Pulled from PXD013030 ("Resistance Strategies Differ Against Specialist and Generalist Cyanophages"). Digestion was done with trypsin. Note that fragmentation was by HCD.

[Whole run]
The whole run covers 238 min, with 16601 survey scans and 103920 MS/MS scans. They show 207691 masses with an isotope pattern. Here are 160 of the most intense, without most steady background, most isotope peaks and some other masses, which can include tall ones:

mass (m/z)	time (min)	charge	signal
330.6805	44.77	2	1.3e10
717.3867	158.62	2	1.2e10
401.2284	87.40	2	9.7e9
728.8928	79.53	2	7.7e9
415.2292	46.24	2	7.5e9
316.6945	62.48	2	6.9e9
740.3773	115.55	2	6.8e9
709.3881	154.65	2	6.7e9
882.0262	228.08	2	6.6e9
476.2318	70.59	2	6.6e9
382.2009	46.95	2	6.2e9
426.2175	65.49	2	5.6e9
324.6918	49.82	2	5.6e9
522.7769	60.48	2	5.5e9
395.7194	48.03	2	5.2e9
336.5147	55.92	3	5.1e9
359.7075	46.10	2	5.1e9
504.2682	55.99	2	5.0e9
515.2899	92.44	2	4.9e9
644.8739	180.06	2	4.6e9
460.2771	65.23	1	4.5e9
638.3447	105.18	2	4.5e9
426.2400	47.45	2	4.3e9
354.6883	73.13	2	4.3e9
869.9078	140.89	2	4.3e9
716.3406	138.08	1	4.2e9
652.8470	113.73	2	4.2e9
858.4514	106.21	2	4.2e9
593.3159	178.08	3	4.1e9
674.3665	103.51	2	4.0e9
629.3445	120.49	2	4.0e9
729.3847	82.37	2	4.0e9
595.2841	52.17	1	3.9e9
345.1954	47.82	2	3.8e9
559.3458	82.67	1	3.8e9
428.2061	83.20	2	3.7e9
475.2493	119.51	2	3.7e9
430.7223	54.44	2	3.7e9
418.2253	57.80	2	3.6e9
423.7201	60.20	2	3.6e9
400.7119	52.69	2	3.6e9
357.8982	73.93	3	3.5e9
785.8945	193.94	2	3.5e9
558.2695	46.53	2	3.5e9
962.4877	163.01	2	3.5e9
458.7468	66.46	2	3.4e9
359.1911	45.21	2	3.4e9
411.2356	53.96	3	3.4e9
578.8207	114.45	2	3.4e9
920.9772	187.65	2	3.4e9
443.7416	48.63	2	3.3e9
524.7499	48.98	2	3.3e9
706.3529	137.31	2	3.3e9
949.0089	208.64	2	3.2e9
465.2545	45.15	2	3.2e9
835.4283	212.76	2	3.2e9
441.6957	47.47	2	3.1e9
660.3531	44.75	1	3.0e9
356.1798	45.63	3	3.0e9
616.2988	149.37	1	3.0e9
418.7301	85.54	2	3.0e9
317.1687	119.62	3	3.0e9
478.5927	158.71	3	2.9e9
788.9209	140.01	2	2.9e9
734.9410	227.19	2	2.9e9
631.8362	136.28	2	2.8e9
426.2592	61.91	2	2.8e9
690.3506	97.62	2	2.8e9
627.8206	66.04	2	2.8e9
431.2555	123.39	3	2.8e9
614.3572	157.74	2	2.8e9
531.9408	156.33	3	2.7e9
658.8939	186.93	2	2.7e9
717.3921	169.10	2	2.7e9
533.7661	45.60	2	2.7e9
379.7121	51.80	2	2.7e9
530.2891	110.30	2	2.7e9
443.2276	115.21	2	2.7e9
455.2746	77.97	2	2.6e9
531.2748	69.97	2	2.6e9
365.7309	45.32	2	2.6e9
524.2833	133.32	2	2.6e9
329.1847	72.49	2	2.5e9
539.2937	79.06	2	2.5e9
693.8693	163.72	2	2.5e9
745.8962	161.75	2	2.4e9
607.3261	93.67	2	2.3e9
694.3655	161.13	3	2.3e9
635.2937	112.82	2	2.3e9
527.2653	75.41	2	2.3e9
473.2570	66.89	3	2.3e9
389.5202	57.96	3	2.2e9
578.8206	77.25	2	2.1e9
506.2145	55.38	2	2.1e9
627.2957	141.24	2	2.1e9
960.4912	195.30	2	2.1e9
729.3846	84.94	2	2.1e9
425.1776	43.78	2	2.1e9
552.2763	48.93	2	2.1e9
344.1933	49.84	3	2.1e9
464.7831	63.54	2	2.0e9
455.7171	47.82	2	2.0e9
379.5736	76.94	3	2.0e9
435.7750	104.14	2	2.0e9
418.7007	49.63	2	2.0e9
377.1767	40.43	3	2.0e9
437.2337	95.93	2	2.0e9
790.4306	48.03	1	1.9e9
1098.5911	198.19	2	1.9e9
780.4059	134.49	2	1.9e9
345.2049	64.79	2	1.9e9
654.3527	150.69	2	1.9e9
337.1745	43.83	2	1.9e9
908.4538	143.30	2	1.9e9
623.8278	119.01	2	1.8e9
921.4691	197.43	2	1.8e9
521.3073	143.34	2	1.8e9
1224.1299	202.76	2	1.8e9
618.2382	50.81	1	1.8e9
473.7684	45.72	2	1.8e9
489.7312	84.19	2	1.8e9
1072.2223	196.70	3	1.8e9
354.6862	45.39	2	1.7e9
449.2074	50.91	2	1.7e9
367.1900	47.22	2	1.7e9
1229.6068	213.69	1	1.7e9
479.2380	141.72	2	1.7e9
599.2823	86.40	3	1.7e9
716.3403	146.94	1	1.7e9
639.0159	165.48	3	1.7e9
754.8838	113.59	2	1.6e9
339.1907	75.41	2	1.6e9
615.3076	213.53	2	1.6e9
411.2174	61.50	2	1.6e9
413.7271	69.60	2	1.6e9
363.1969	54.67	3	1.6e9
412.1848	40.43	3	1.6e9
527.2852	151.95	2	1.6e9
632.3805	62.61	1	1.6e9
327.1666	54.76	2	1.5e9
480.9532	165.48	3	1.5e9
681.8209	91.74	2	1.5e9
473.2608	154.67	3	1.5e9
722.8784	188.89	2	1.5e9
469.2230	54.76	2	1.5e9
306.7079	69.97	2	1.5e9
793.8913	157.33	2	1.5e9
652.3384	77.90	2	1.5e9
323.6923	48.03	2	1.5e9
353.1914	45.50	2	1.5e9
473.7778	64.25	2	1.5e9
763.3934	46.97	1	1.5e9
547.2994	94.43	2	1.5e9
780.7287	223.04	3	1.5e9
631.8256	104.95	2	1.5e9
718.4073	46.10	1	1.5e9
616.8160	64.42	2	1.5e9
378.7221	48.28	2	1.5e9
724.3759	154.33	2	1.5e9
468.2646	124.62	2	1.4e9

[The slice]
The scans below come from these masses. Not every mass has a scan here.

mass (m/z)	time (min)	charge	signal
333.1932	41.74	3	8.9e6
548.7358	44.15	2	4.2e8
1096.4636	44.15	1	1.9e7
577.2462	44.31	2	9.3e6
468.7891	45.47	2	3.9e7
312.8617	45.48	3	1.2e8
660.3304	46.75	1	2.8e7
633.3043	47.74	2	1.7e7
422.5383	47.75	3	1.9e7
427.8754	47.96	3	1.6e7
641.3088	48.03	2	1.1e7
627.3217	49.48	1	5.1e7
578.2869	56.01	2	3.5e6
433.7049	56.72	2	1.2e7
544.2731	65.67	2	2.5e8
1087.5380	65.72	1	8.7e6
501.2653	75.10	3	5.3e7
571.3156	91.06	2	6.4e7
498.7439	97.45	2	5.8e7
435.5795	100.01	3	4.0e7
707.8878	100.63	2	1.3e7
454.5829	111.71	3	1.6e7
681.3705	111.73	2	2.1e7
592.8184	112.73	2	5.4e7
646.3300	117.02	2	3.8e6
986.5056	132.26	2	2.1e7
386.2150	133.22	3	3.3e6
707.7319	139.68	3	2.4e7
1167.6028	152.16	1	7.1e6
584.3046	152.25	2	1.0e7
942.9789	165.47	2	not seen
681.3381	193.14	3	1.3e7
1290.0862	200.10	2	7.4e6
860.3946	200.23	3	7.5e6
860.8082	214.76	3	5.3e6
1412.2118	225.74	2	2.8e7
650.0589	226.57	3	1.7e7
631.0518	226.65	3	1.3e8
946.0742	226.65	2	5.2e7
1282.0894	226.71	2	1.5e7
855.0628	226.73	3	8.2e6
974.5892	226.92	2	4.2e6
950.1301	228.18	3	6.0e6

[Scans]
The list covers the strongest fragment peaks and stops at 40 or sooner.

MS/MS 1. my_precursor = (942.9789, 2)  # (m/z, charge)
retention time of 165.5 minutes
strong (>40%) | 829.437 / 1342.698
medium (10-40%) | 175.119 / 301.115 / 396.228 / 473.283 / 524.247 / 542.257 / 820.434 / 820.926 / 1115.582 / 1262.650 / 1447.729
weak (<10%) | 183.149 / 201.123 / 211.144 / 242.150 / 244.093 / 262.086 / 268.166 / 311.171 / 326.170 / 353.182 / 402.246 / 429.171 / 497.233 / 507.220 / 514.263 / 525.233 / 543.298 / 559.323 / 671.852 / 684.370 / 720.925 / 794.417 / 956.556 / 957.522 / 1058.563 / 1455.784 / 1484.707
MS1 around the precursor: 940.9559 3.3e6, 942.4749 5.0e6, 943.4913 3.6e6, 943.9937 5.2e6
Labelled peaks:
y(1)	175.119
y(5)	559.323
y(10)	956.556
y(14)	1342.698
y(14)++	671.852
y(15)	1455.784
b(4)	301.115
b(5)	429.171
b(6)	542.257
b(6)-H2O	524.247
b(6)-NH3	525.233
a(6)	514.263
internal-AGD	244.093
Sequence: GAGDQLPSSDAGAVVALAER via the M+1 peak
Reliability: high

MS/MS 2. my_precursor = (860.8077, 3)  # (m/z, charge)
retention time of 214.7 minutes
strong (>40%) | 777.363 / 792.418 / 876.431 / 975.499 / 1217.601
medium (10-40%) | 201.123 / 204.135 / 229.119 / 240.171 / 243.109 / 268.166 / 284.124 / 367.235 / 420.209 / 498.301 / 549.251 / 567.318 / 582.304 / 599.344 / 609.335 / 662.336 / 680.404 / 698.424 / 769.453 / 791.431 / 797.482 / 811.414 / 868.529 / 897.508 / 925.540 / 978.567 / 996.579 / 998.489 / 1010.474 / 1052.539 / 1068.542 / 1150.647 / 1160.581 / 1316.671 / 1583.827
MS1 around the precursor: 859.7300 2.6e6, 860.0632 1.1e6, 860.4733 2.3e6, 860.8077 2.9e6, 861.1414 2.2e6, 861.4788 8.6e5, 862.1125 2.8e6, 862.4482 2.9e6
Labelled peaks:
y(2)	204.135
y(4)	420.209
y(5)	549.251
y(6)	662.336
y(7)	777.363
y(8)	876.431
y(9)	975.499
y(11)	1160.581
y(12)	1217.601
y(13)	1316.671
y(16)	1583.827
y(16)++	792.418
b(8)	797.482
b(10)	925.540
b(11)	996.579
b(13)	1150.647
b(6)-H2O	567.318
b(7)-H2O	680.404
b(11)-H2O	978.567
internal-LS	201.123
internal-DL	229.119
internal-GGQ	243.109
internal-PGL	268.166
internal-PGLV	367.235
Sequence: VVGELSLVAGAPGLVGGQVVDLESEGK via the M+1 peak
Reliability: very high

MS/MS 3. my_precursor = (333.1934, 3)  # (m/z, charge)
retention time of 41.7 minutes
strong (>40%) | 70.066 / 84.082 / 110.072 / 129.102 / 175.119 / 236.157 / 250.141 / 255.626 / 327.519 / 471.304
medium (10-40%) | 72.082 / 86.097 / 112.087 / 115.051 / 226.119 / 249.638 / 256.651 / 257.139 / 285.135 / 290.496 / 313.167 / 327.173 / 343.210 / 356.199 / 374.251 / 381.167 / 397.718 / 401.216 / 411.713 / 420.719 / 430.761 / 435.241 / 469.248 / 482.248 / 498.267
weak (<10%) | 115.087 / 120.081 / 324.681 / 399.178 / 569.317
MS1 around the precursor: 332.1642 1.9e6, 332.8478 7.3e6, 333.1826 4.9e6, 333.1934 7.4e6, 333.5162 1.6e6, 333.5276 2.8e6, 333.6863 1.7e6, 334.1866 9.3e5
Labelled peaks:
y(3)	374.251
y(4)	471.304
y(4)++	236.157
y(7)++	430.761
b(2)	285.135
b(3)	399.178
y(1)-H2O	129.102
b(3)-H2O	381.167
b(4)-NH3++	255.626
a(2)	257.139
p-NH3+++	327.519
immonium P	70.066
immonium K-NH3	84.082
immonium H	110.072
immonium R-NH3	112.087
immonium F	120.081
Sequence: HFNKPARK
Reliability: high

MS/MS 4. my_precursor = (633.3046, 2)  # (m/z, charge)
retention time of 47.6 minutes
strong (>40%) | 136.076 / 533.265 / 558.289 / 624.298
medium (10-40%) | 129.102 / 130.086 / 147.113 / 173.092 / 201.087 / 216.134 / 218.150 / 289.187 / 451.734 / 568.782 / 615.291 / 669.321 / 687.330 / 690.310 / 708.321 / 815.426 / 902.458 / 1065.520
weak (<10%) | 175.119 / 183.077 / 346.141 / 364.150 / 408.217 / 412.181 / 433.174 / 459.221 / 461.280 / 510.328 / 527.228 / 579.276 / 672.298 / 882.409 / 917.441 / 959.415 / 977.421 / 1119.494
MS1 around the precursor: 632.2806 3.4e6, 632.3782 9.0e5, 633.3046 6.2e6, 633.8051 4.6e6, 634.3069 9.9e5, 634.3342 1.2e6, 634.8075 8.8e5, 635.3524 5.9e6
Labelled peaks:
y(1)	147.113
y(2)	218.150
y(3)	289.187
y(6)	558.289
y(7)	687.330
y(8)	815.426
y(8)++	408.217
y(9)	902.458
y(9)++	451.734
y(10)	1065.520
y(10)++	533.265
y(11)++	568.782
b(2)	201.087
b(3)	364.150
b(5)	579.276
b(6)	708.321
b(9)	977.421
b(11)	1119.494
y(1)-H2O	129.102
y(1)-NH3	130.086
y(7)-H2O	669.321
b(2)-H2O	183.077
b(3)-H2O	346.141
b(4)-H2O	433.174
b(6)-H2O	690.310
b(9)-H2O	959.415
a(2)	173.092
p-H2O++	624.298
internal-SK	216.134
internal-PGDAA	412.181
immonium Y	136.076
Sequence: EAYSKEPGDAAK
Reliability: very high

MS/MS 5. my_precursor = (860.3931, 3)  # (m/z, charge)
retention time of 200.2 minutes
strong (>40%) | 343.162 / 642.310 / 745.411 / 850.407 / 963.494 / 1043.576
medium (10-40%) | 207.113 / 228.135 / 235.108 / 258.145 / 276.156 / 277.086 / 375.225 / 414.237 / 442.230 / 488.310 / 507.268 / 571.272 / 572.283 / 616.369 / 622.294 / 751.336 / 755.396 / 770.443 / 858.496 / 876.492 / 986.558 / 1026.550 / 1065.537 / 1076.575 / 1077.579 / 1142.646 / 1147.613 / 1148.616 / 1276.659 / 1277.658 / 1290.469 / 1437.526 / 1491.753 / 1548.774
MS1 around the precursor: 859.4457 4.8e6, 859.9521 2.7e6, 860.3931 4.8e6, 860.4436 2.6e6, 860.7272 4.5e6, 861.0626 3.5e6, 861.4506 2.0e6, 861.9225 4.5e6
Labelled peaks:
y(2)	276.156
y(3)	375.225
y(4)	488.310
y(5)	616.369
y(6)	745.411
y(7)	858.496
y(8)	986.558
y(9)	1043.576
y(10)	1142.646
b(2)	235.108
b(13)	1437.526
y(2)-H2O	258.145
y(9)-NH3	1026.550
a(2)	207.113
Sequence: YAFDGGNYDSAEM[+15.9949]VGQLEQLVEK
Reliability: very high

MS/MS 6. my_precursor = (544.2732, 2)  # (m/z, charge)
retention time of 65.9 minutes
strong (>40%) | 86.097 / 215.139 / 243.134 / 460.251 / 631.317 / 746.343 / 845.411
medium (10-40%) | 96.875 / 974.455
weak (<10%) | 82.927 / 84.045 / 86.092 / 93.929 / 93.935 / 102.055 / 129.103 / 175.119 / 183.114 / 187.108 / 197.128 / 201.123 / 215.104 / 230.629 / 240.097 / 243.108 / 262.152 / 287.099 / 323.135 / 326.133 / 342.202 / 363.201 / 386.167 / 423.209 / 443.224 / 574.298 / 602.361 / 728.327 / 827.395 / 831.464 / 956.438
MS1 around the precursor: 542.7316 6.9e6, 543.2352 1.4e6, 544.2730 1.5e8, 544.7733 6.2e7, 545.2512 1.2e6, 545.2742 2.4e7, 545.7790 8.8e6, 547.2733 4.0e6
Labelled peaks:
y(1)	175.119
y(3)	363.201
y(4)	460.251
y(5)	574.298
y(6)	631.317
y(7)	746.343
y(8)	845.411
y(8)++	423.209
y(9)	974.455
b(2)	243.134
b(3)	342.202
y(4)-NH3	443.224
y(7)-H2O	728.327
y(8)-H2O	827.395
y(9)-H2O	956.438
a(2)	215.139
internal-VD-CO	187.108
internal-VD	215.104
internal-DGN	287.099
internal-VDGN	386.167
immonium E-H2O	84.045
immonium L/I	86.097
immonium E	102.055
Sequence: LEVDGNPSTR
Reliability: very high

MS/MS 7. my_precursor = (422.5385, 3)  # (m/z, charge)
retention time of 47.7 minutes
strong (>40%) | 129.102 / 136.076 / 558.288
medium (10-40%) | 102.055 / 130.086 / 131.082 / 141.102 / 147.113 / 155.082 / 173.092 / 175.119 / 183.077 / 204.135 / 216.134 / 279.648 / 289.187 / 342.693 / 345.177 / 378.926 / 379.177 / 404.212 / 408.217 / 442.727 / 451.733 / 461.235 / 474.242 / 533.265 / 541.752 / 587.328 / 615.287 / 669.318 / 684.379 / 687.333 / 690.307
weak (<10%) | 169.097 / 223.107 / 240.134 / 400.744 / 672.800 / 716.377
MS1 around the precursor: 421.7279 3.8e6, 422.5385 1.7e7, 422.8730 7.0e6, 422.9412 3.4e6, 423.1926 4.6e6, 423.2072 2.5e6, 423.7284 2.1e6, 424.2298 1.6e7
Same neutral mass as scan 4, at another charge and at about the same time. The peaks in common include scan 4's y(1), y(3), y(6), y(7), y(8)++, y(9)++ and y(10)++.
Labelled peaks:
y(1)	147.113
y(3)	289.187
y(4)	404.212
y(5)	461.235
y(6)	558.288
y(6)++	279.648
y(7)	687.333
y(8)++	408.217
y(9)++	451.733
y(10)++	533.265
y(1)-H2O	129.102
y(1)-NH3	130.086
y(7)-H2O	669.318
y(9)-H2O++	442.727
b(2)-H2O	183.077
b(6)-H2O	690.307
a(1)	102.055
a(2)	173.092
internal-PG	155.082
internal-SK	216.134
internal-SKE	345.177
immonium Y	136.076
Sequence: EAYSKEPGDAAK
Reliability: very high

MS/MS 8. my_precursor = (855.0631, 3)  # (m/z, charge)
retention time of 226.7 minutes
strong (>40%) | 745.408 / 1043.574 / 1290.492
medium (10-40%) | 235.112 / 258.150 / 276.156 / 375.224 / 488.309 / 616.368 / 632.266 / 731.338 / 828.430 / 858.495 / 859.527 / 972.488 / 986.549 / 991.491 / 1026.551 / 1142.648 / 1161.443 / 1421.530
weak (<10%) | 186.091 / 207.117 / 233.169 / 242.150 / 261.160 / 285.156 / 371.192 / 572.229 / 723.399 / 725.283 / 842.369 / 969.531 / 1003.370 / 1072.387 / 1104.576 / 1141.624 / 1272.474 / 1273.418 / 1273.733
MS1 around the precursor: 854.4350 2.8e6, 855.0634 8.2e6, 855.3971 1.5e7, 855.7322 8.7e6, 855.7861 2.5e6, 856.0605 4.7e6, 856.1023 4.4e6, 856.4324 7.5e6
Compared with scan 5, the neutral mass is about 15.99 Da lighter. Recurring here: that scan's y(3), y(4), y(5), y(6), y(7), y(8), y(9) and y(10). Moved by the same mass: that scan's b(13) to 1421.530.
Labelled peaks:
y(2)	276.156
y(3)	375.224
y(4)	488.309
y(5)	616.368
y(6)	745.408
y(7)	858.495
y(8)	986.549
y(9)	1043.574
y(10)	1142.648
b(2)	235.112
b(7)	725.283
b(9)	1003.370
b(11)	1161.443
b(12)	1290.492
b(13)	1421.530
y(2)-H2O	258.150
y(8)-NH3	969.531
y(9)-NH3	1026.551
b(10)-H2O	1072.387
b(12)-H2O	1272.474
internal-QL	242.150
internal-VGQ	285.156
internal-QLE	371.192
Sequence: YAFDGGNYDSAEMVGQLEQLVEK
Reliability: very high

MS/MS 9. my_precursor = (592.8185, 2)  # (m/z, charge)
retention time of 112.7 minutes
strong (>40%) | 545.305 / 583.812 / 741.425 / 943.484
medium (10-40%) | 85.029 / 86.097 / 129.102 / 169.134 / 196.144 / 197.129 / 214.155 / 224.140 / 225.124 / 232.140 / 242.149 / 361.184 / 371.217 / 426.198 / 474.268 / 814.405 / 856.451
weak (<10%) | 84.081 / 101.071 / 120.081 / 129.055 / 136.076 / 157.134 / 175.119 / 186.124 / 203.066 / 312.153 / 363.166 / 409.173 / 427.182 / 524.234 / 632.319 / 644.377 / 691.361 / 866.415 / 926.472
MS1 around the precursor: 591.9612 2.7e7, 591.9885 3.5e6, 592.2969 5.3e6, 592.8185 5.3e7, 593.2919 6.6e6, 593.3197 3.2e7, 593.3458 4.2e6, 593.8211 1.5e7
Labelled peaks:
y(1)	175.119
y(2)	232.140
y(3)	361.184
y(4)	474.268
y(5)	545.305
y(6)	644.377
y(7)	741.425
y(7)++	371.217
y(8)	856.451
y(9)	943.484
b(2)	242.149
b(2)-H2O	224.140
b(2)-NH3	225.124
b(3)-NH3	312.153
b(4)-H2O	426.198
b(4)-NH3	427.182
b(5)-NH3	524.234
a(1)	101.071
a(2)	214.155
p-H2O++	583.812
internal-PV-CO	169.134
internal-PV	197.129
internal-SD	203.066
immonium L/I	86.097
Sequence: QLSDPVALEGR
Reliability: very high

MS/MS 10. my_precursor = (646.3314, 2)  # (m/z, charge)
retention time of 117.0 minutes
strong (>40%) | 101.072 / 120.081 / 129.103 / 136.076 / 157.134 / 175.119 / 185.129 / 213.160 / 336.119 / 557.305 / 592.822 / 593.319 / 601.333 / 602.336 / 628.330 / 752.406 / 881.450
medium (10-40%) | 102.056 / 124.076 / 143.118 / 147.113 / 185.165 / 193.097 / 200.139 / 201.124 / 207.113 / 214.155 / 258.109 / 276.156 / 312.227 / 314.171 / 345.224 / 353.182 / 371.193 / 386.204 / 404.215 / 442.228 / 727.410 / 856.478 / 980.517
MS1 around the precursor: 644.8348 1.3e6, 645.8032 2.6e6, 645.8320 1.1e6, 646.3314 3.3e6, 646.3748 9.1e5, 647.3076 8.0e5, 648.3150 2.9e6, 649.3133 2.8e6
Labelled peaks: nothing assigned
Sequence: unknown

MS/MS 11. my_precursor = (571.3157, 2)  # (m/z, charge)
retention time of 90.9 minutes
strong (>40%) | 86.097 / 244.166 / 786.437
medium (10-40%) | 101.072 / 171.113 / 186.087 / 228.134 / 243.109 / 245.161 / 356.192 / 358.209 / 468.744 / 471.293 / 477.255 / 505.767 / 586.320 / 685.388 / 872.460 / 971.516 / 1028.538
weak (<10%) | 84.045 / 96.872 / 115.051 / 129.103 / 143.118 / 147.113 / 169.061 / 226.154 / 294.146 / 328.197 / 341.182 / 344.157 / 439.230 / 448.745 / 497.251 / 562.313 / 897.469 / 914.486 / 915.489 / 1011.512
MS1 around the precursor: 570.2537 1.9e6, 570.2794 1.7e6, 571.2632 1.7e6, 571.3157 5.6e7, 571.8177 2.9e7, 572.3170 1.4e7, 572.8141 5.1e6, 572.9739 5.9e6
Labelled peaks:
y(1)	147.113
y(2)	244.166
y(3)	358.209
y(4)	471.293
y(5)	586.320
y(6)	685.388
y(7)	786.437
y(8)	914.486
y(9)	971.516
y(10)	1028.538
b(2)	171.113
b(3)	228.134
b(4)	356.192
y(1)-H2O	129.103
y(2)-H2O	226.154
y(3)-NH3	341.182
y(8)-NH3	897.469
y(8)-H2O++	448.745
y(9)-H2O++	477.255
y(10)-NH3	1011.512
y(10)-H2O++	505.767
b(5)-H2O	439.230
a(2)	143.118
a(4)	328.197
p-H2O++	562.313
internal-GG	115.051
internal-GQ	186.087
internal-GGQ	243.109
internal-GGQT	344.157
immonium Q-NH3	84.045
immonium L/I	86.097
immonium Q	101.072
y(8) iso1	915.489
Sequence: LGGQTVDLNPK
Reliability: very high

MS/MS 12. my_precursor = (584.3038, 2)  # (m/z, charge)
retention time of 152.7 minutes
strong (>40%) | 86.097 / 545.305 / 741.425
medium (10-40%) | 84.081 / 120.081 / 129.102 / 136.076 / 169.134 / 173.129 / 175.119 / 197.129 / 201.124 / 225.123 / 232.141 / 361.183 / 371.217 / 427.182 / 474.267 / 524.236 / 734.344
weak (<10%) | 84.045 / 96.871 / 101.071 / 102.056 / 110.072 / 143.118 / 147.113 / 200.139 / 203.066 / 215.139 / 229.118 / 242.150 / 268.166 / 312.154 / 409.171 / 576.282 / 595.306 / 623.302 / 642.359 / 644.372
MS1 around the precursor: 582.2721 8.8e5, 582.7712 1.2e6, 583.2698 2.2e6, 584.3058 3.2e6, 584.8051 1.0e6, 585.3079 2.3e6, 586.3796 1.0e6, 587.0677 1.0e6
Relative to scan 9, this peptide measures about 17.03 Da lighter. The peaks in common include that scan's y(1), y(2), y(3), y(4), y(5), y(6), y(7) and y(7)++. Shifted by that mass: that scan's b(2) to 225.123.
Labelled peaks:
y(1)	175.119
y(2)	232.141
y(3)	361.183
y(4)	474.267
y(5)	545.305
y(6)	644.372
y(7)	741.425
y(7)++	371.217
b(2)	225.123
b(3)	312.154
b(4)	427.182
b(5)	524.236
b(6)	623.302
b(4)-H2O	409.171
a(1)	84.045
a(2)	197.129
a(6)	595.306
internal-LS-CO	173.129
internal-LS	201.124
internal-SD	203.066
internal-PVA	268.166
immonium L/I	86.097
immonium Q	101.071
immonium E	102.056
Sequence: [-17.0265]-QLSDPVALEGR
Reliability: very high

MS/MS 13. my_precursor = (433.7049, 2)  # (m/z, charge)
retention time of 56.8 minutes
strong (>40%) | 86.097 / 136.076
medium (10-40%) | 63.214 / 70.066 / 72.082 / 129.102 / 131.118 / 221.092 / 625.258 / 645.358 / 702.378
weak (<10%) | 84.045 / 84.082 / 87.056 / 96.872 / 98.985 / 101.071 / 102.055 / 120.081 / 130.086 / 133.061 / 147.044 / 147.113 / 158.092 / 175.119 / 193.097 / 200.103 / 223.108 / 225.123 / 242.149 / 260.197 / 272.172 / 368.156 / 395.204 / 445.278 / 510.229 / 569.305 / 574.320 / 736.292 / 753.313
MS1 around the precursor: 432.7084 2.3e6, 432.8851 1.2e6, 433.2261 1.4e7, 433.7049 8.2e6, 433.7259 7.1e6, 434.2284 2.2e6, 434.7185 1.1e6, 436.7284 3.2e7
Labelled peaks:
y(1)	175.119
y(3)	395.204
y(4)	510.229
y(5)	625.258
y(6)	753.313
b(2)	242.149
y(1)-NH3	158.092
y(6)-NH3	736.292
y(6)-H2O++	368.156
b(2)-NH3	225.123
internal-YG-CO	193.097
internal-YG	221.092
immonium Q-NH3	84.045
immonium L/I	86.097
immonium Q	101.071
immonium Y	136.076
Sequence: LQDDYGR
Reliability: very high

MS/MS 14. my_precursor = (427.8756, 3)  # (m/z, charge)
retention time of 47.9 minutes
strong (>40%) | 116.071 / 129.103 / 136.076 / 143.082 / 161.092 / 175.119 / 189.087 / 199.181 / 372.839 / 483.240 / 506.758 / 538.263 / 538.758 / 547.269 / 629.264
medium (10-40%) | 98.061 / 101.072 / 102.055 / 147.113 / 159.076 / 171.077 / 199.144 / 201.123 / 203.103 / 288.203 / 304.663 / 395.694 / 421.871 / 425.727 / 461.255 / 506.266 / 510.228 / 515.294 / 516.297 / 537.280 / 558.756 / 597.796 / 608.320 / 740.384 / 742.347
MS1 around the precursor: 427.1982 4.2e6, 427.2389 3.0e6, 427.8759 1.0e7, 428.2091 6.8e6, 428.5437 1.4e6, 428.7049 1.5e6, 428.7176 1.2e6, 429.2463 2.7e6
Labelled peaks:
y(1)	147.113
y(4)	537.280
y(5)	608.320
y(5)++	304.663
y(7)++	425.727
y(8)++	483.240
y(9)++	547.269
y(10)++	597.796
b(2)	189.087
y(1)-H2O	129.103
y(9)-H2O++	538.263
y(9)-NH3++	538.758
b(2)-H2O	171.077
a(2)	161.092
p-H2O+++	421.871
immonium Q	101.072
immonium E	102.055
Sequence: STQDLEASM[+15.9949]RK
Reliability: very high

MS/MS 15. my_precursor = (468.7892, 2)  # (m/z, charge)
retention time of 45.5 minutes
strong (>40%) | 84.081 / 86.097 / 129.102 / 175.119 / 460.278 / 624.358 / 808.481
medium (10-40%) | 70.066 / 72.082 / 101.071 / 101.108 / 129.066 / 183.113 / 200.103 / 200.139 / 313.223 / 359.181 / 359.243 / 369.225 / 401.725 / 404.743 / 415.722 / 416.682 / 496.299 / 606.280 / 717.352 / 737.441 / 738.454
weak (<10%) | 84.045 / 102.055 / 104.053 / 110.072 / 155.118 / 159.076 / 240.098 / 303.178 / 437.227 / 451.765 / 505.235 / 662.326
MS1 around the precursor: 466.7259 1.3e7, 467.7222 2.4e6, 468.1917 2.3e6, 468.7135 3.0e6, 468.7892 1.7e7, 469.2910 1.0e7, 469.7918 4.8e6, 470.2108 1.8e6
Labelled peaks:
y(1)	175.119
y(3)	359.243
y(4)	496.299
y(5)	624.358
y(6)	737.441
y(6)++	369.225
y(7)	808.481
y(7)++	404.743
b(2)	200.139
b(3)	313.223
b(2)-NH3	183.113
a(1)	101.108
p-NH3++	460.278
immonium Q-NH3	84.045
immonium K-NH3	84.081
immonium L/I	86.097
immonium Q	101.071
immonium H	110.072
Sequence: KAIQHALR
Reliability: very high

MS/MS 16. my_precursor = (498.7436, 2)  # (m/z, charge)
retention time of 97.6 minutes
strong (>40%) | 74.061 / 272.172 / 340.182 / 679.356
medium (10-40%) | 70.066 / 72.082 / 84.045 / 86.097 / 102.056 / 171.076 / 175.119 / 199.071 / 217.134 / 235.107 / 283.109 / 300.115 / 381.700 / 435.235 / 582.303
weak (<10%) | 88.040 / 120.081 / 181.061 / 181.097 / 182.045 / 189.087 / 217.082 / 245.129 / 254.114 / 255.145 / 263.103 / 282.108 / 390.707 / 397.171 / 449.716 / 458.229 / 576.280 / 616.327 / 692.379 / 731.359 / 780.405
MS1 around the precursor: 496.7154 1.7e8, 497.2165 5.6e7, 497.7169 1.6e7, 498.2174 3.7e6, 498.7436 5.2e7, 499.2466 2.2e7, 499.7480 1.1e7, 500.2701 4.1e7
Labelled peaks:
y(1)	175.119
y(2)	272.172
y(3)	435.235
y(4)	582.303
y(5)	679.356
y(5)++	340.182
y(6)	780.405
y(6)++	390.707
b(2)	217.082
y(2)-NH3	255.145
y(6)-H2O++	381.700
b(2)-H2O	199.071
b(4)-H2O	397.171
a(1)	102.056
a(2)	189.087
internal-PF-CO	217.134
internal-PF	245.129
immonium P	70.066
immonium T	74.061
immonium E-H2O	84.045
immonium F	120.081
Sequence: ESTPFYPR
Reliability: very high

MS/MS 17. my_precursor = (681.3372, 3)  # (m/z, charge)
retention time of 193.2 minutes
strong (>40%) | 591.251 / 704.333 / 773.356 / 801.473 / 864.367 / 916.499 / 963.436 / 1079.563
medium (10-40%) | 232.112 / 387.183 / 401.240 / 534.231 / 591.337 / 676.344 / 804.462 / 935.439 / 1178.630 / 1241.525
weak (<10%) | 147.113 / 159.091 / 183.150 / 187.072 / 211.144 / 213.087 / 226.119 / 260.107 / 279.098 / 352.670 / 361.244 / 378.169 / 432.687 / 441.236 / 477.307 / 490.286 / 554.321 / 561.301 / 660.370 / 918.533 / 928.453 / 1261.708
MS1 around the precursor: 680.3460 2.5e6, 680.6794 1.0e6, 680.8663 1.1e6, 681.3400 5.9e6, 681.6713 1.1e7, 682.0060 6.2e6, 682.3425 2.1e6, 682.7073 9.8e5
Labelled peaks:
y(1)	147.113
y(3)	361.244
y(4)	490.286
y(5)	591.337
y(7)	801.473
y(7)++	401.240
y(8)	916.499
y(9)	1079.563
y(10)	1178.630
b(4)	534.231
b(5)	591.251
b(6)	704.333
b(6)++	352.670
b(7)	864.367
b(7)++	432.687
b(8)	963.436
b(10)	1241.525
a(6)	676.344
a(8)	935.439
internal-PL-CO	183.150
internal-PL	211.144
internal-DP	213.087
internal-C[+57.0215]V-CO	232.112
internal-C[+57.0215]V	260.107
internal-YD	279.098
internal-PLTE	441.236
internal-PLTEL	554.321
Sequence: RFDDGIC[+57.0215]VYDPLTELTK
Reliability: very high

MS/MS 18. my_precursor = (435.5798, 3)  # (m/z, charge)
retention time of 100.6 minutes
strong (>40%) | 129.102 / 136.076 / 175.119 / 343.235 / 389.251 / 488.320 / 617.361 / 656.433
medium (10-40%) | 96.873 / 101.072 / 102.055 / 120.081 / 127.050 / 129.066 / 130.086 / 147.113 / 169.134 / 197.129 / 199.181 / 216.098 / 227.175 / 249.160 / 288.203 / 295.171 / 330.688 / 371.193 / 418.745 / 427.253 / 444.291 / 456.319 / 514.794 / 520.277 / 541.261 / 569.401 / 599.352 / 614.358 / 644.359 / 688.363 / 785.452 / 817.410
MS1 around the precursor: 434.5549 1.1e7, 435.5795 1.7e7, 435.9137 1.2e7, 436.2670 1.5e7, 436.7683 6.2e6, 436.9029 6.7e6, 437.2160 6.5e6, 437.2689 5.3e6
Labelled peaks:
y(1)	175.119
y(2)	288.203
y(3)	389.251
y(4)	488.320
y(5)	617.361
y(7)	785.452
y(9)++	514.794
b(4)	520.277
b(6)	688.363
b(7)	817.410
y(5)-H2O	599.352
a(2)	249.160
immonium E	102.055
immonium Y	136.076
Sequence: YLKDPAEVTIR
Reliability: very high

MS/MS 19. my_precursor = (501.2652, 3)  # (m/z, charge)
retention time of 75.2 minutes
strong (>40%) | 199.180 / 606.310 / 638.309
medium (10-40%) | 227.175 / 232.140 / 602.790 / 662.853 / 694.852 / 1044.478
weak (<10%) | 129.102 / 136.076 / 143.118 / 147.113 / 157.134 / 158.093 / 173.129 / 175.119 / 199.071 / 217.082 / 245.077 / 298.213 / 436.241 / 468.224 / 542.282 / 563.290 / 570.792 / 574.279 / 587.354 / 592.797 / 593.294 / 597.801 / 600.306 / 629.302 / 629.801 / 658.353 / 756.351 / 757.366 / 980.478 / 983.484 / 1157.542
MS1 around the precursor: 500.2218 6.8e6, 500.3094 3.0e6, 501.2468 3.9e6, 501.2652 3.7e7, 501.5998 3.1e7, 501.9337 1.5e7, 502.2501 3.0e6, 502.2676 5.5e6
Labelled peaks:
y(1)	175.119
y(2)	232.140
y(6)	658.353
y(8)++	436.241
y(10)++	574.279
y(11)++	602.790
y(12)++	638.309
y(13)++	694.852
b(2)	227.175
b(3)	298.213
y(1)-NH3	158.093
y(9)-NH3	983.484
y(10)-CH4SO++	542.282
y(11)-CH4SO++	570.792
y(12)-CH4SO++	606.310
y(12)-H2O++	629.302
y(12)-NH3++	629.801
y(13)-CH4SO++	662.853
a(2)	199.180
internal-TD-H2O	199.071
internal-TD	217.082
Sequence: IIAGM[+15.9949]EGRPLTDGR
Reliability: very high

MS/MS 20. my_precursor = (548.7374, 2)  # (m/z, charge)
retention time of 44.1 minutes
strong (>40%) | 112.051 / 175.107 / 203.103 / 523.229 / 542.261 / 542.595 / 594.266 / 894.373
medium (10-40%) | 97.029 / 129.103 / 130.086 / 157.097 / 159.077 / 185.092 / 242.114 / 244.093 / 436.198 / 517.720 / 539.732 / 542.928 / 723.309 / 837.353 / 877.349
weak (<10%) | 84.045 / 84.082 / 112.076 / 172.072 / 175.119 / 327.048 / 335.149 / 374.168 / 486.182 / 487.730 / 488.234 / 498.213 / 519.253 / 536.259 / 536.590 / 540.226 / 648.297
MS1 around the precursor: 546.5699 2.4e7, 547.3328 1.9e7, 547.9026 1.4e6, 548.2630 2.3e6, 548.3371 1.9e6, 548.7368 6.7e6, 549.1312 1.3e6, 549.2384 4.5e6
Labelled peaks:
y(1)	175.119
y(2)	335.149
y(3)	436.198
y(4)	523.229
y(5)	594.266
y(6)	723.309
y(7)	837.353
y(8)	894.373
y(9)++	498.213
b(2)	203.103
b(4)	374.168
y(8)-NH3	877.349
b(2)-H2O	185.092
b(3)-H2O	242.114
b(5)-NH3	486.182
a(2)	175.107
p-H2O++	539.732
p-NH3++	540.226
internal-TG	159.077
internal-GN	172.072
internal-NE	244.093
immonium E-H2O	84.045
Sequence: TTGNEASTC[+57.0215]R
Reliability: very high

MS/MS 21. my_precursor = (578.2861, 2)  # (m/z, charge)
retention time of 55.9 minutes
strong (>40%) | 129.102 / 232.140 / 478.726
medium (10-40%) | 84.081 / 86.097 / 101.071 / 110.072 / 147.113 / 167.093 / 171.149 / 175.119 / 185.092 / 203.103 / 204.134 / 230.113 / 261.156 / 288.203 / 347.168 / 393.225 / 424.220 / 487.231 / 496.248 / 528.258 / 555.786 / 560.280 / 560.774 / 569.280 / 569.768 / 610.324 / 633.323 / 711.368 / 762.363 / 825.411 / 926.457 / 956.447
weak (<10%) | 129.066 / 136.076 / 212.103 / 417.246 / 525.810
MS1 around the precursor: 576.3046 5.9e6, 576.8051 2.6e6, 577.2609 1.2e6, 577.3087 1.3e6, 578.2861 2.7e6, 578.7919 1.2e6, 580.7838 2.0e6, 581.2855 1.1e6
Labelled peaks:
y(1)	147.113
y(2)	204.134
y(3)	261.156
y(4)	424.220
y(6)	610.324
y(7)	711.368
y(8)	825.411
y(9)	926.457
b(2)	129.066
b(3)	230.113
y(1)-H2O	129.102
b(3)-H2O	212.103
a(2)	101.071
p-H2O++	569.280
p-NH3++	569.768
immonium K-NH3	84.081
immonium Y	136.076
Sequence: GATTNTSVYGGK
Reliability: very high

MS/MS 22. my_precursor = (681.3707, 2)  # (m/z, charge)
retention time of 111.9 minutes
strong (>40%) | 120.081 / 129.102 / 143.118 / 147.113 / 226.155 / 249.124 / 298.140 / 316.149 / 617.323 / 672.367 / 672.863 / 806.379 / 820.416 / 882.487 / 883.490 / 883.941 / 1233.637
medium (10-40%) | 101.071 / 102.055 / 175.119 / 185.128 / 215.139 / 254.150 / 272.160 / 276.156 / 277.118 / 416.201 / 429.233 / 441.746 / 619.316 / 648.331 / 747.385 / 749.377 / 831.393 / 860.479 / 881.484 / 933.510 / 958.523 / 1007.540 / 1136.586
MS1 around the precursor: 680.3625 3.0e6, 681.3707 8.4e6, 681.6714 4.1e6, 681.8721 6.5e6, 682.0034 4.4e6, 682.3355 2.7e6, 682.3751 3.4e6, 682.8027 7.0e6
Labelled peaks:
y(1)	147.113
y(2)	276.156
y(6)	747.385
y(7)	860.479
y(8)	1007.540
y(9)	1136.586
y(10)	1233.637
y(10)++	617.323
b(2)	226.155
b(8)	958.523
y(1)-H2O	129.102
p-H2O++	672.367
p-NH3++	672.863
immonium Q	101.071
immonium E	102.055
immonium F	120.081
Sequence: KPEFITEIQEK
Reliability: very high

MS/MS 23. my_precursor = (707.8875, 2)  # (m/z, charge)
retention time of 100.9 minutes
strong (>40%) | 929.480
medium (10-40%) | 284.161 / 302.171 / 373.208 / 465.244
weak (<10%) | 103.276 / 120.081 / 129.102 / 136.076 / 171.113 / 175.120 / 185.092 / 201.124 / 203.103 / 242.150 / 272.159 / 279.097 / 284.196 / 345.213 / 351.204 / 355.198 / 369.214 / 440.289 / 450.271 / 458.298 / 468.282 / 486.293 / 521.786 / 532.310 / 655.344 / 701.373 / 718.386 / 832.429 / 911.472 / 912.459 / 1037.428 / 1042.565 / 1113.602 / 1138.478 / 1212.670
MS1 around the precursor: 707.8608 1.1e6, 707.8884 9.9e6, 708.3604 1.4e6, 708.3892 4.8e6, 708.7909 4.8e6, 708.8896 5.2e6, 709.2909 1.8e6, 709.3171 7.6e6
Labelled peaks:
y(1)	175.120
y(7)	718.386
y(8)	832.429
y(9)	929.480
y(9)++	465.244
y(10)	1042.565
y(10)++	521.786
y(11)	1113.602
y(12)	1212.670
b(2)	203.103
b(3)	302.171
b(4)	373.208
b(5)	486.293
y(9)-H2O	911.472
y(9)-NH3	912.459
b(2)-H2O	185.092
b(3)-H2O	284.161
b(4)-H2O	355.198
b(5)-H2O	468.282
a(4)	345.213
a(5)	458.298
internal-VA	171.113
internal-TV	201.124
internal-TVA	272.159
internal-VAL	284.196
Sequence: TTVALPNGTGQTVR
Reliability: very high

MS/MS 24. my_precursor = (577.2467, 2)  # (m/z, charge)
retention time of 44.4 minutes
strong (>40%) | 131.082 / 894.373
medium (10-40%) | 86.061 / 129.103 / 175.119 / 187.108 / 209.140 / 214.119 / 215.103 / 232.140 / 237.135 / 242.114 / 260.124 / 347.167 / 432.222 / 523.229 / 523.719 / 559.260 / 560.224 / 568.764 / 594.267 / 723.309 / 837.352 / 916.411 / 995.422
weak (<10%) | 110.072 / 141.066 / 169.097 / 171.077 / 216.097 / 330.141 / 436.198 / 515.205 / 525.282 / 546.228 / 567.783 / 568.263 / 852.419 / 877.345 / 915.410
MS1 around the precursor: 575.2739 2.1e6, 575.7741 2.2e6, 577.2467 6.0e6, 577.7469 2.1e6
Against scan 20, this peptide measures about 57.02 Da heavier. Recurring here: scan 20's y(1), y(3), y(4), y(5), y(6), y(7) and y(8). Moved by the same mass: that scan's b(2) to 260.124.
Labelled peaks:
y(1)	175.119
y(3)	436.198
y(4)	523.229
y(5)	594.267
y(6)	723.309
y(7)	837.352
y(8)	894.373
y(9)	995.422
b(2)	260.124
y(8)-NH3	877.345
b(2)-H2O	242.114
a(1)	131.082
Sequence: [+57.0215]-TTGNEASTC[+57.0215]R
Reliability: high

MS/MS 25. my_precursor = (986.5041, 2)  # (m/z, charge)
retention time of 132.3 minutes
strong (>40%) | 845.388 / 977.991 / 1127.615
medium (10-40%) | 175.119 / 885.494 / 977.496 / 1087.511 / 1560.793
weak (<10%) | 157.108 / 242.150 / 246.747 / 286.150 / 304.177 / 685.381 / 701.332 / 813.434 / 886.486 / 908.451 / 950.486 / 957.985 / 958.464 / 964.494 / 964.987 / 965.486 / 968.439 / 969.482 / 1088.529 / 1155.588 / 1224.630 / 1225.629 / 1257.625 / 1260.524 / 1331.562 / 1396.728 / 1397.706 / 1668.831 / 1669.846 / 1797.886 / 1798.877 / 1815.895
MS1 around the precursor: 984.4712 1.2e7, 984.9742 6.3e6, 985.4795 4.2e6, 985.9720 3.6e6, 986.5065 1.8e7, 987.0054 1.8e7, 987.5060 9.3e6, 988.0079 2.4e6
Labelled peaks:
y(1)	175.119
y(8)	885.494
y(10)	1127.615
y(15)	1668.831
y(16)	1815.895
y(16)++	908.451
b(2)	304.177
b(7)	845.388
b(8)	958.464
b(9)	1087.511
b(11)	1257.625
b(15)	1669.846
b(16)	1797.886
y(1)-H2O	157.108
y(2)-NH3	286.150
y(11)-H2O	1224.630
y(11)-NH3	1225.629
y(16)-NH3	1798.877
p-H2O++	977.496
p-NH3++	977.991
internal-IQ	242.150
Sequence: RFPSQNDLEAVQGNIQR
Reliability: very high

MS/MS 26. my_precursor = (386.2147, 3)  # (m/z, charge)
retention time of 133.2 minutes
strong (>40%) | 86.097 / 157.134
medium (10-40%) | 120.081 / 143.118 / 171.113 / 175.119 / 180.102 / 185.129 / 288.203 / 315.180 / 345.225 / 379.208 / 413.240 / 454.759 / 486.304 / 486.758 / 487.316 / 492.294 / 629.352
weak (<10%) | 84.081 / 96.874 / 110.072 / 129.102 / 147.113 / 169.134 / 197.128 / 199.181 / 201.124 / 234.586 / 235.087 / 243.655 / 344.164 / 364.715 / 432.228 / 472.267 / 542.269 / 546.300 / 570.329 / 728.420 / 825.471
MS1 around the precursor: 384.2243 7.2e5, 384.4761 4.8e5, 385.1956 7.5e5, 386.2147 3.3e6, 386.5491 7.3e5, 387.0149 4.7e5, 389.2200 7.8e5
Labelled peaks:
y(1)	175.119
y(3)	379.208
y(4)	492.294
y(5)	629.352
y(5)++	315.180
y(6)	728.420
y(6)++	364.715
y(7)	825.471
y(7)++	413.240
y(8)++	486.758
b(2)	185.129
y(8)-CH4SO++	454.759
a(2)	157.134
internal-PV-CO	169.134
internal-PV	197.128
internal-M[+15.9949]PV	344.164
immonium L/I	86.097
immonium H	110.072
immonium F	120.081
Sequence: ALM[+15.9949]PVHLFGR
Reliability: high

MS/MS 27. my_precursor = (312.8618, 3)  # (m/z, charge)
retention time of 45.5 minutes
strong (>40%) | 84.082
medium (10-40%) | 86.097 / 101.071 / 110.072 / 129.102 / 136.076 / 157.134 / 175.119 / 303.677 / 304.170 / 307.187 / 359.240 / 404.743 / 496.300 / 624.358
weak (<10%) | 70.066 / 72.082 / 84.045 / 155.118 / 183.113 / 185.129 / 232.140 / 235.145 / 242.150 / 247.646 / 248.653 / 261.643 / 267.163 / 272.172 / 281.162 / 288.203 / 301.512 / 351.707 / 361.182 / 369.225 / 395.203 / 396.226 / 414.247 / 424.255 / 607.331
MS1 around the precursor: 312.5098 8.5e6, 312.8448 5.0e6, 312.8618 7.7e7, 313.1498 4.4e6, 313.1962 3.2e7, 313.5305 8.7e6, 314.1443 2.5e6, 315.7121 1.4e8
The same neutral mass as scan 15, at another charge and at about the same time. The peaks in common include scan 15's y(1), y(3), y(4), y(5), y(6)++ and y(7)++.
Labelled peaks:
y(1)	175.119
y(2)	288.203
y(3)	359.240
y(4)	496.300
y(4)++	248.653
y(5)	624.358
y(6)++	369.225
y(7)++	404.743
y(5)-NH3	607.331
y(5)-NH3++	304.170
y(7)-NH3++	396.226
b(2)-NH3	183.113
b(4)-NH3	424.255
b(5)-NH3++	281.162
p-NH3+++	307.187
internal-AI-CO	157.134
internal-AI	185.129
internal-IQ	242.150
immonium Q-NH3	84.045
immonium K-NH3	84.082
immonium L/I	86.097
immonium Q	101.071
immonium H	110.072
Sequence: KAIQHALR
Reliability: very high

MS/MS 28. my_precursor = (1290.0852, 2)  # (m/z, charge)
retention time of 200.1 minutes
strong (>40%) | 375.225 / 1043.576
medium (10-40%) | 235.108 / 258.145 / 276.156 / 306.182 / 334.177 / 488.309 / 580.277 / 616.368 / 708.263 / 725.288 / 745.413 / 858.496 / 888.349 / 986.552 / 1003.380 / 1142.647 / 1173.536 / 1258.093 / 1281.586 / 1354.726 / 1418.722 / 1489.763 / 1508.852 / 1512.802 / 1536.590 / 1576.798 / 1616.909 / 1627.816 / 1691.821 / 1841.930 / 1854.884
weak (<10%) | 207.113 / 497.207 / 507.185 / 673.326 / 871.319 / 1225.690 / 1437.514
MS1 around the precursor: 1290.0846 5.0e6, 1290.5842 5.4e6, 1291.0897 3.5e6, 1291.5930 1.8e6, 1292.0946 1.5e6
The same neutral mass as scan 5, at another charge and at about the same time. The peaks in common include scan 5's y(3), y(4), y(5), y(6), y(7), y(8), y(9) and y(10).
Labelled peaks:
y(2)	276.156
y(3)	375.225
y(4)	488.309
y(5)	616.368
y(6)	745.413
y(7)	858.496
y(8)	986.552
y(9)	1043.576
y(10)	1142.647
y(12)	1418.722
y(13)	1489.763
y(14)	1576.798
y(15)	1691.821
y(16)	1854.884
b(2)	235.108
b(4)	497.207
b(7)	725.288
b(8)	888.349
b(9)	1003.380
b(14)	1536.590
y(2)-H2O	258.145
y(12)-CH4SO	1354.726
y(14)-CH4SO	1512.802
y(15)-CH4SO	1627.816
b(7)-NH3	708.263
b(8)-NH3	871.319
a(2)	207.113
p-CH4SO++	1258.093
p-NH3++	1281.586
Sequence: YAFDGGNYDSAEM[+15.9949]VGQLEQLVEK
Reliability: very high

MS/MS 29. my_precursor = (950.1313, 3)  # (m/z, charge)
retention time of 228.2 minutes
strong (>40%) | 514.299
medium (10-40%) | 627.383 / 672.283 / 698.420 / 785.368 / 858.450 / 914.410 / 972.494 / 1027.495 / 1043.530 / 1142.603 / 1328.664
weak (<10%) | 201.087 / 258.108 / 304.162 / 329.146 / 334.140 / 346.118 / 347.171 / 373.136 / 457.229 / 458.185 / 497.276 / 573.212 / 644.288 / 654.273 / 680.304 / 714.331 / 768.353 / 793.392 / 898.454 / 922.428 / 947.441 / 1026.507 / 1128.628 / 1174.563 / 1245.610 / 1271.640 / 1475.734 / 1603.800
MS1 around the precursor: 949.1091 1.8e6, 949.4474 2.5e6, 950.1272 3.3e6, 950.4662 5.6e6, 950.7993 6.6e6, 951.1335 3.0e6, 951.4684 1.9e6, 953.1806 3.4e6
Labelled peaks:
y(2)	304.162
y(4)	514.299
y(5)	627.383
y(6)	698.420
y(7)	858.450
y(8)	972.494
y(9)	1043.530
y(10)	1142.603
y(11)	1271.640
y(12)	1328.664
y(13)	1475.734
y(14)	1603.800
b(2)	201.087
b(3)	329.146
b(4)	458.185
b(5)	573.212
b(6)	672.283
b(7)	785.368
b(8)	914.410
b(9)	1027.495
b(10)	1174.563
b(11)	1245.610
y(4)-NH3	497.276
y(9)-NH3	1026.507
y(14)-H2O++	793.392
b(6)-H2O	654.273
a(6)	644.288
internal-EQ	258.108
internal-FGE	334.140
internal-ANC[+57.0215]	346.118
internal-FAQ	347.171
internal-QED	373.136
internal-EDVI	457.229
Sequence: AEQEDVIELFAQFGEVANC[+57.0215]ALPLER
Reliability: very high

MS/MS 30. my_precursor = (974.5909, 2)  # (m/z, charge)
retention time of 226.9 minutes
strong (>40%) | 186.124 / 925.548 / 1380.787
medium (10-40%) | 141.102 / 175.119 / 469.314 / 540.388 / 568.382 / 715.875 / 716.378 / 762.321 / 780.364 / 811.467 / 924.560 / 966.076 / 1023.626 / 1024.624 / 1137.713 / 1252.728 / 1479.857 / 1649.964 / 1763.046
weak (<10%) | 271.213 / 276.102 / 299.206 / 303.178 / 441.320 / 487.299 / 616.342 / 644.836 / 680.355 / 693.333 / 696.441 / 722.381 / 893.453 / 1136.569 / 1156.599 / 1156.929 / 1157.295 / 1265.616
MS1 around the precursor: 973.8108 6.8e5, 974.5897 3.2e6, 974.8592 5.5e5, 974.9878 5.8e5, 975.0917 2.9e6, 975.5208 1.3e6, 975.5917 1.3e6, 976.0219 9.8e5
Labelled peaks:
y(1)	175.119
y(4)	487.299
y(5)	616.342
y(8)	925.548
y(9)	1024.624
y(11)	1252.728
y(12)	1380.787
y(13)	1479.857
y(15)	1649.964
y(16)	1763.046
b(2)	299.206
b(4)	469.314
b(5)	568.382
b(6)	696.441
b(7)	811.467
b(8)	924.560
b(9)	1023.626
a(2)	271.213
a(4)	441.320
a(5)	540.388
p-NH3++	966.076
Sequence: K[+57.0215]IGLVQDLVPVLEQIAR
Reliability: low
Other possibilities: [+57.0215]-KIGLVQDLVPVLEQIAR - very low
The fragments leave the site open.

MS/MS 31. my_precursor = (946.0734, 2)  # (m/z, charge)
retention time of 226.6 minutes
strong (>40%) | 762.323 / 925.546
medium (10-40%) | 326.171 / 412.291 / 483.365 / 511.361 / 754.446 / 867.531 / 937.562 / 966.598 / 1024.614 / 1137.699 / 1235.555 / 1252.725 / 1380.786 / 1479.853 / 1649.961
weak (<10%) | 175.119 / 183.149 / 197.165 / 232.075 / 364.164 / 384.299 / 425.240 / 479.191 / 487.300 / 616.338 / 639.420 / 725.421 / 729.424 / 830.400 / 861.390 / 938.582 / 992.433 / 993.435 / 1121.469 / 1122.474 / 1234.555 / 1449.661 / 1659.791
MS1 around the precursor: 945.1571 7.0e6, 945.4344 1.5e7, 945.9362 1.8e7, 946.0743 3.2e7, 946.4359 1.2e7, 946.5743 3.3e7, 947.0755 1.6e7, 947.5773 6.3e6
Labelled peaks:
y(1)	175.119
y(4)	487.300
y(5)	616.338
y(6)	729.424
y(8)	925.546
y(9)	1024.614
y(10)	1137.699
y(11)	1252.725
y(12)	1380.786
y(13)	1479.853
y(15)	1649.961
b(4)	412.291
b(5)	511.361
b(6)	639.420
b(7)	754.446
b(8)	867.531
b(9)	966.598
a(4)	384.299
a(5)	483.365
p-NH3++	937.562
internal-DLVP	425.240
Sequence: KIGLVQDLVPVLEQIAR
Reliability: very high
Probable co-eluting peptide: AC[+57.0215]PLDVLEMVPWDGC[+57.0215]K/2 at m/z 945.43, with b(2) 232.075, y(3) 364.164, y(4) 479.191, y(6) 762.323, y(7) 861.390, y(8) 992.433, y(9) 1121.469, y(10) 1234.555

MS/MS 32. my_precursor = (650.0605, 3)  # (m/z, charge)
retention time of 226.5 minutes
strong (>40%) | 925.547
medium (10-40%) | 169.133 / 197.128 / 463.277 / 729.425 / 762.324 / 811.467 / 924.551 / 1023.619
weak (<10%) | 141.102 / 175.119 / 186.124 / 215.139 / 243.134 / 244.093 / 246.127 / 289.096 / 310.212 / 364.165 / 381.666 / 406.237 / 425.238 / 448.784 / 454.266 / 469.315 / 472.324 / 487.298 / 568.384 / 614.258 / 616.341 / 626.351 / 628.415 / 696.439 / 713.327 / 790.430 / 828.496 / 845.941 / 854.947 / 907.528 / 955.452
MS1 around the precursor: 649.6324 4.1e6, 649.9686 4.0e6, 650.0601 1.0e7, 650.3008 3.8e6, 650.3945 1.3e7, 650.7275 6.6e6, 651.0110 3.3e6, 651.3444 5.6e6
Against scan 31, this peptide measures about 57.03 Da heavier. Shared peaks include that scan's y(1), y(4), y(5), y(6) and y(8). Moved by the same mass: that scan's b(4) to 469.315, b(5) to 568.384, b(6) to 696.439, b(7) to 811.467, b(8) to 924.551.
Labelled peaks:
y(1)	175.119
y(4)	487.298
y(5)	616.341
y(6)	729.425
y(7)	828.496
y(8)	925.547
y(8)++	463.277
b(4)	469.315
b(5)	568.384
b(6)	696.439
b(7)	811.467
b(7)++	406.237
b(8)	924.551
b(9)	1023.619
b(2)-H2O++	141.102
b(8)-NH3	907.528
b(8)-NH3++	454.266
internal-VP-CO	169.133
internal-VP	197.128
internal-LE-CO	215.139
internal-LE	243.134
internal-QD	244.093
internal-LVP	310.212
internal-DLVP	425.238
Sequence: K[+57.0215]IGLVQDLVPVLEQIAR
Reliability: low
Other possibilities: [+57.0215]-KIGLVQDLVPVLEQIAR - very low
The fragments leave the site open.

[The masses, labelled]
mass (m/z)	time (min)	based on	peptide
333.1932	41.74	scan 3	HFNKPARK
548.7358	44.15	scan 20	TTGNEASTC[+57.0215]R
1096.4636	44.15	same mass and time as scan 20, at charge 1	TTGNEASTC[+57.0215]R
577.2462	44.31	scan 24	[+57.0215]-TTGNEASTC[+57.0215]R
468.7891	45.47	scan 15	KAIQHALR
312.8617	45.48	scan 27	KAIQHALR
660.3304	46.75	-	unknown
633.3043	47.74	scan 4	EAYSKEPGDAAK
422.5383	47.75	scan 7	EAYSKEPGDAAK
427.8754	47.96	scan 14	STQDLEASM[+15.9949]RK
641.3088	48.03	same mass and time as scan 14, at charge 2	STQDLEASM[+15.9949]RK
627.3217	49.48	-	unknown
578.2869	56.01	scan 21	GATTNTSVYGGK
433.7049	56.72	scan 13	LQDDYGR
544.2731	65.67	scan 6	LEVDGNPSTR
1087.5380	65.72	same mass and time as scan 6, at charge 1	LEVDGNPSTR
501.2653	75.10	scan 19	IIAGM[+15.9949]EGRPLTDGR
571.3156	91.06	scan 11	LGGQTVDLNPK
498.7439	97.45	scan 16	ESTPFYPR
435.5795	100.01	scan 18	YLKDPAEVTIR
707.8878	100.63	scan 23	TTVALPNGTGQTVR
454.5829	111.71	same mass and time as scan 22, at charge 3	KPEFITEIQEK
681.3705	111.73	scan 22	KPEFITEIQEK
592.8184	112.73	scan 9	QLSDPVALEGR
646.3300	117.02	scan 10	unknown
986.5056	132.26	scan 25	RFPSQNDLEAVQGNIQR
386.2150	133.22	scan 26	ALM[+15.9949]PVHLFGR
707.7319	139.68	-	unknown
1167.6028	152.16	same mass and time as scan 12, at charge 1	[-17.0265]-QLSDPVALEGR
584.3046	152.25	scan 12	[-17.0265]-QLSDPVALEGR
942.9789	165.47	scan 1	GAGDQLPSSDAGAVVALAER via the M+1 peak
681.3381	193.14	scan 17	RFDDGIC[+57.0215]VYDPLTELTK
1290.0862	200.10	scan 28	YAFDGGNYDSAEM[+15.9949]VGQLEQLVEK
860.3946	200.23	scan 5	YAFDGGNYDSAEM[+15.9949]VGQLEQLVEK
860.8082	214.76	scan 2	VVGELSLVAGAPGLVGGQVVDLESEGK via the M+1 peak
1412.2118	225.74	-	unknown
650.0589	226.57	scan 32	K[+57.0215]IGLVQDLVPVLEQIAR (site uncertain)
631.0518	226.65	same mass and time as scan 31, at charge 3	KIGLVQDLVPVLEQIAR
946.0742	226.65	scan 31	KIGLVQDLVPVLEQIAR
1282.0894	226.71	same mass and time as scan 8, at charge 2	YAFDGGNYDSAEMVGQLEQLVEK
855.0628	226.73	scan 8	YAFDGGNYDSAEMVGQLEQLVEK
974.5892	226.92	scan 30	K[+57.0215]IGLVQDLVPVLEQIAR (site uncertain)
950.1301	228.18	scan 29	AEQEDVIELFAQFGEVANC[+57.0215]ALPLER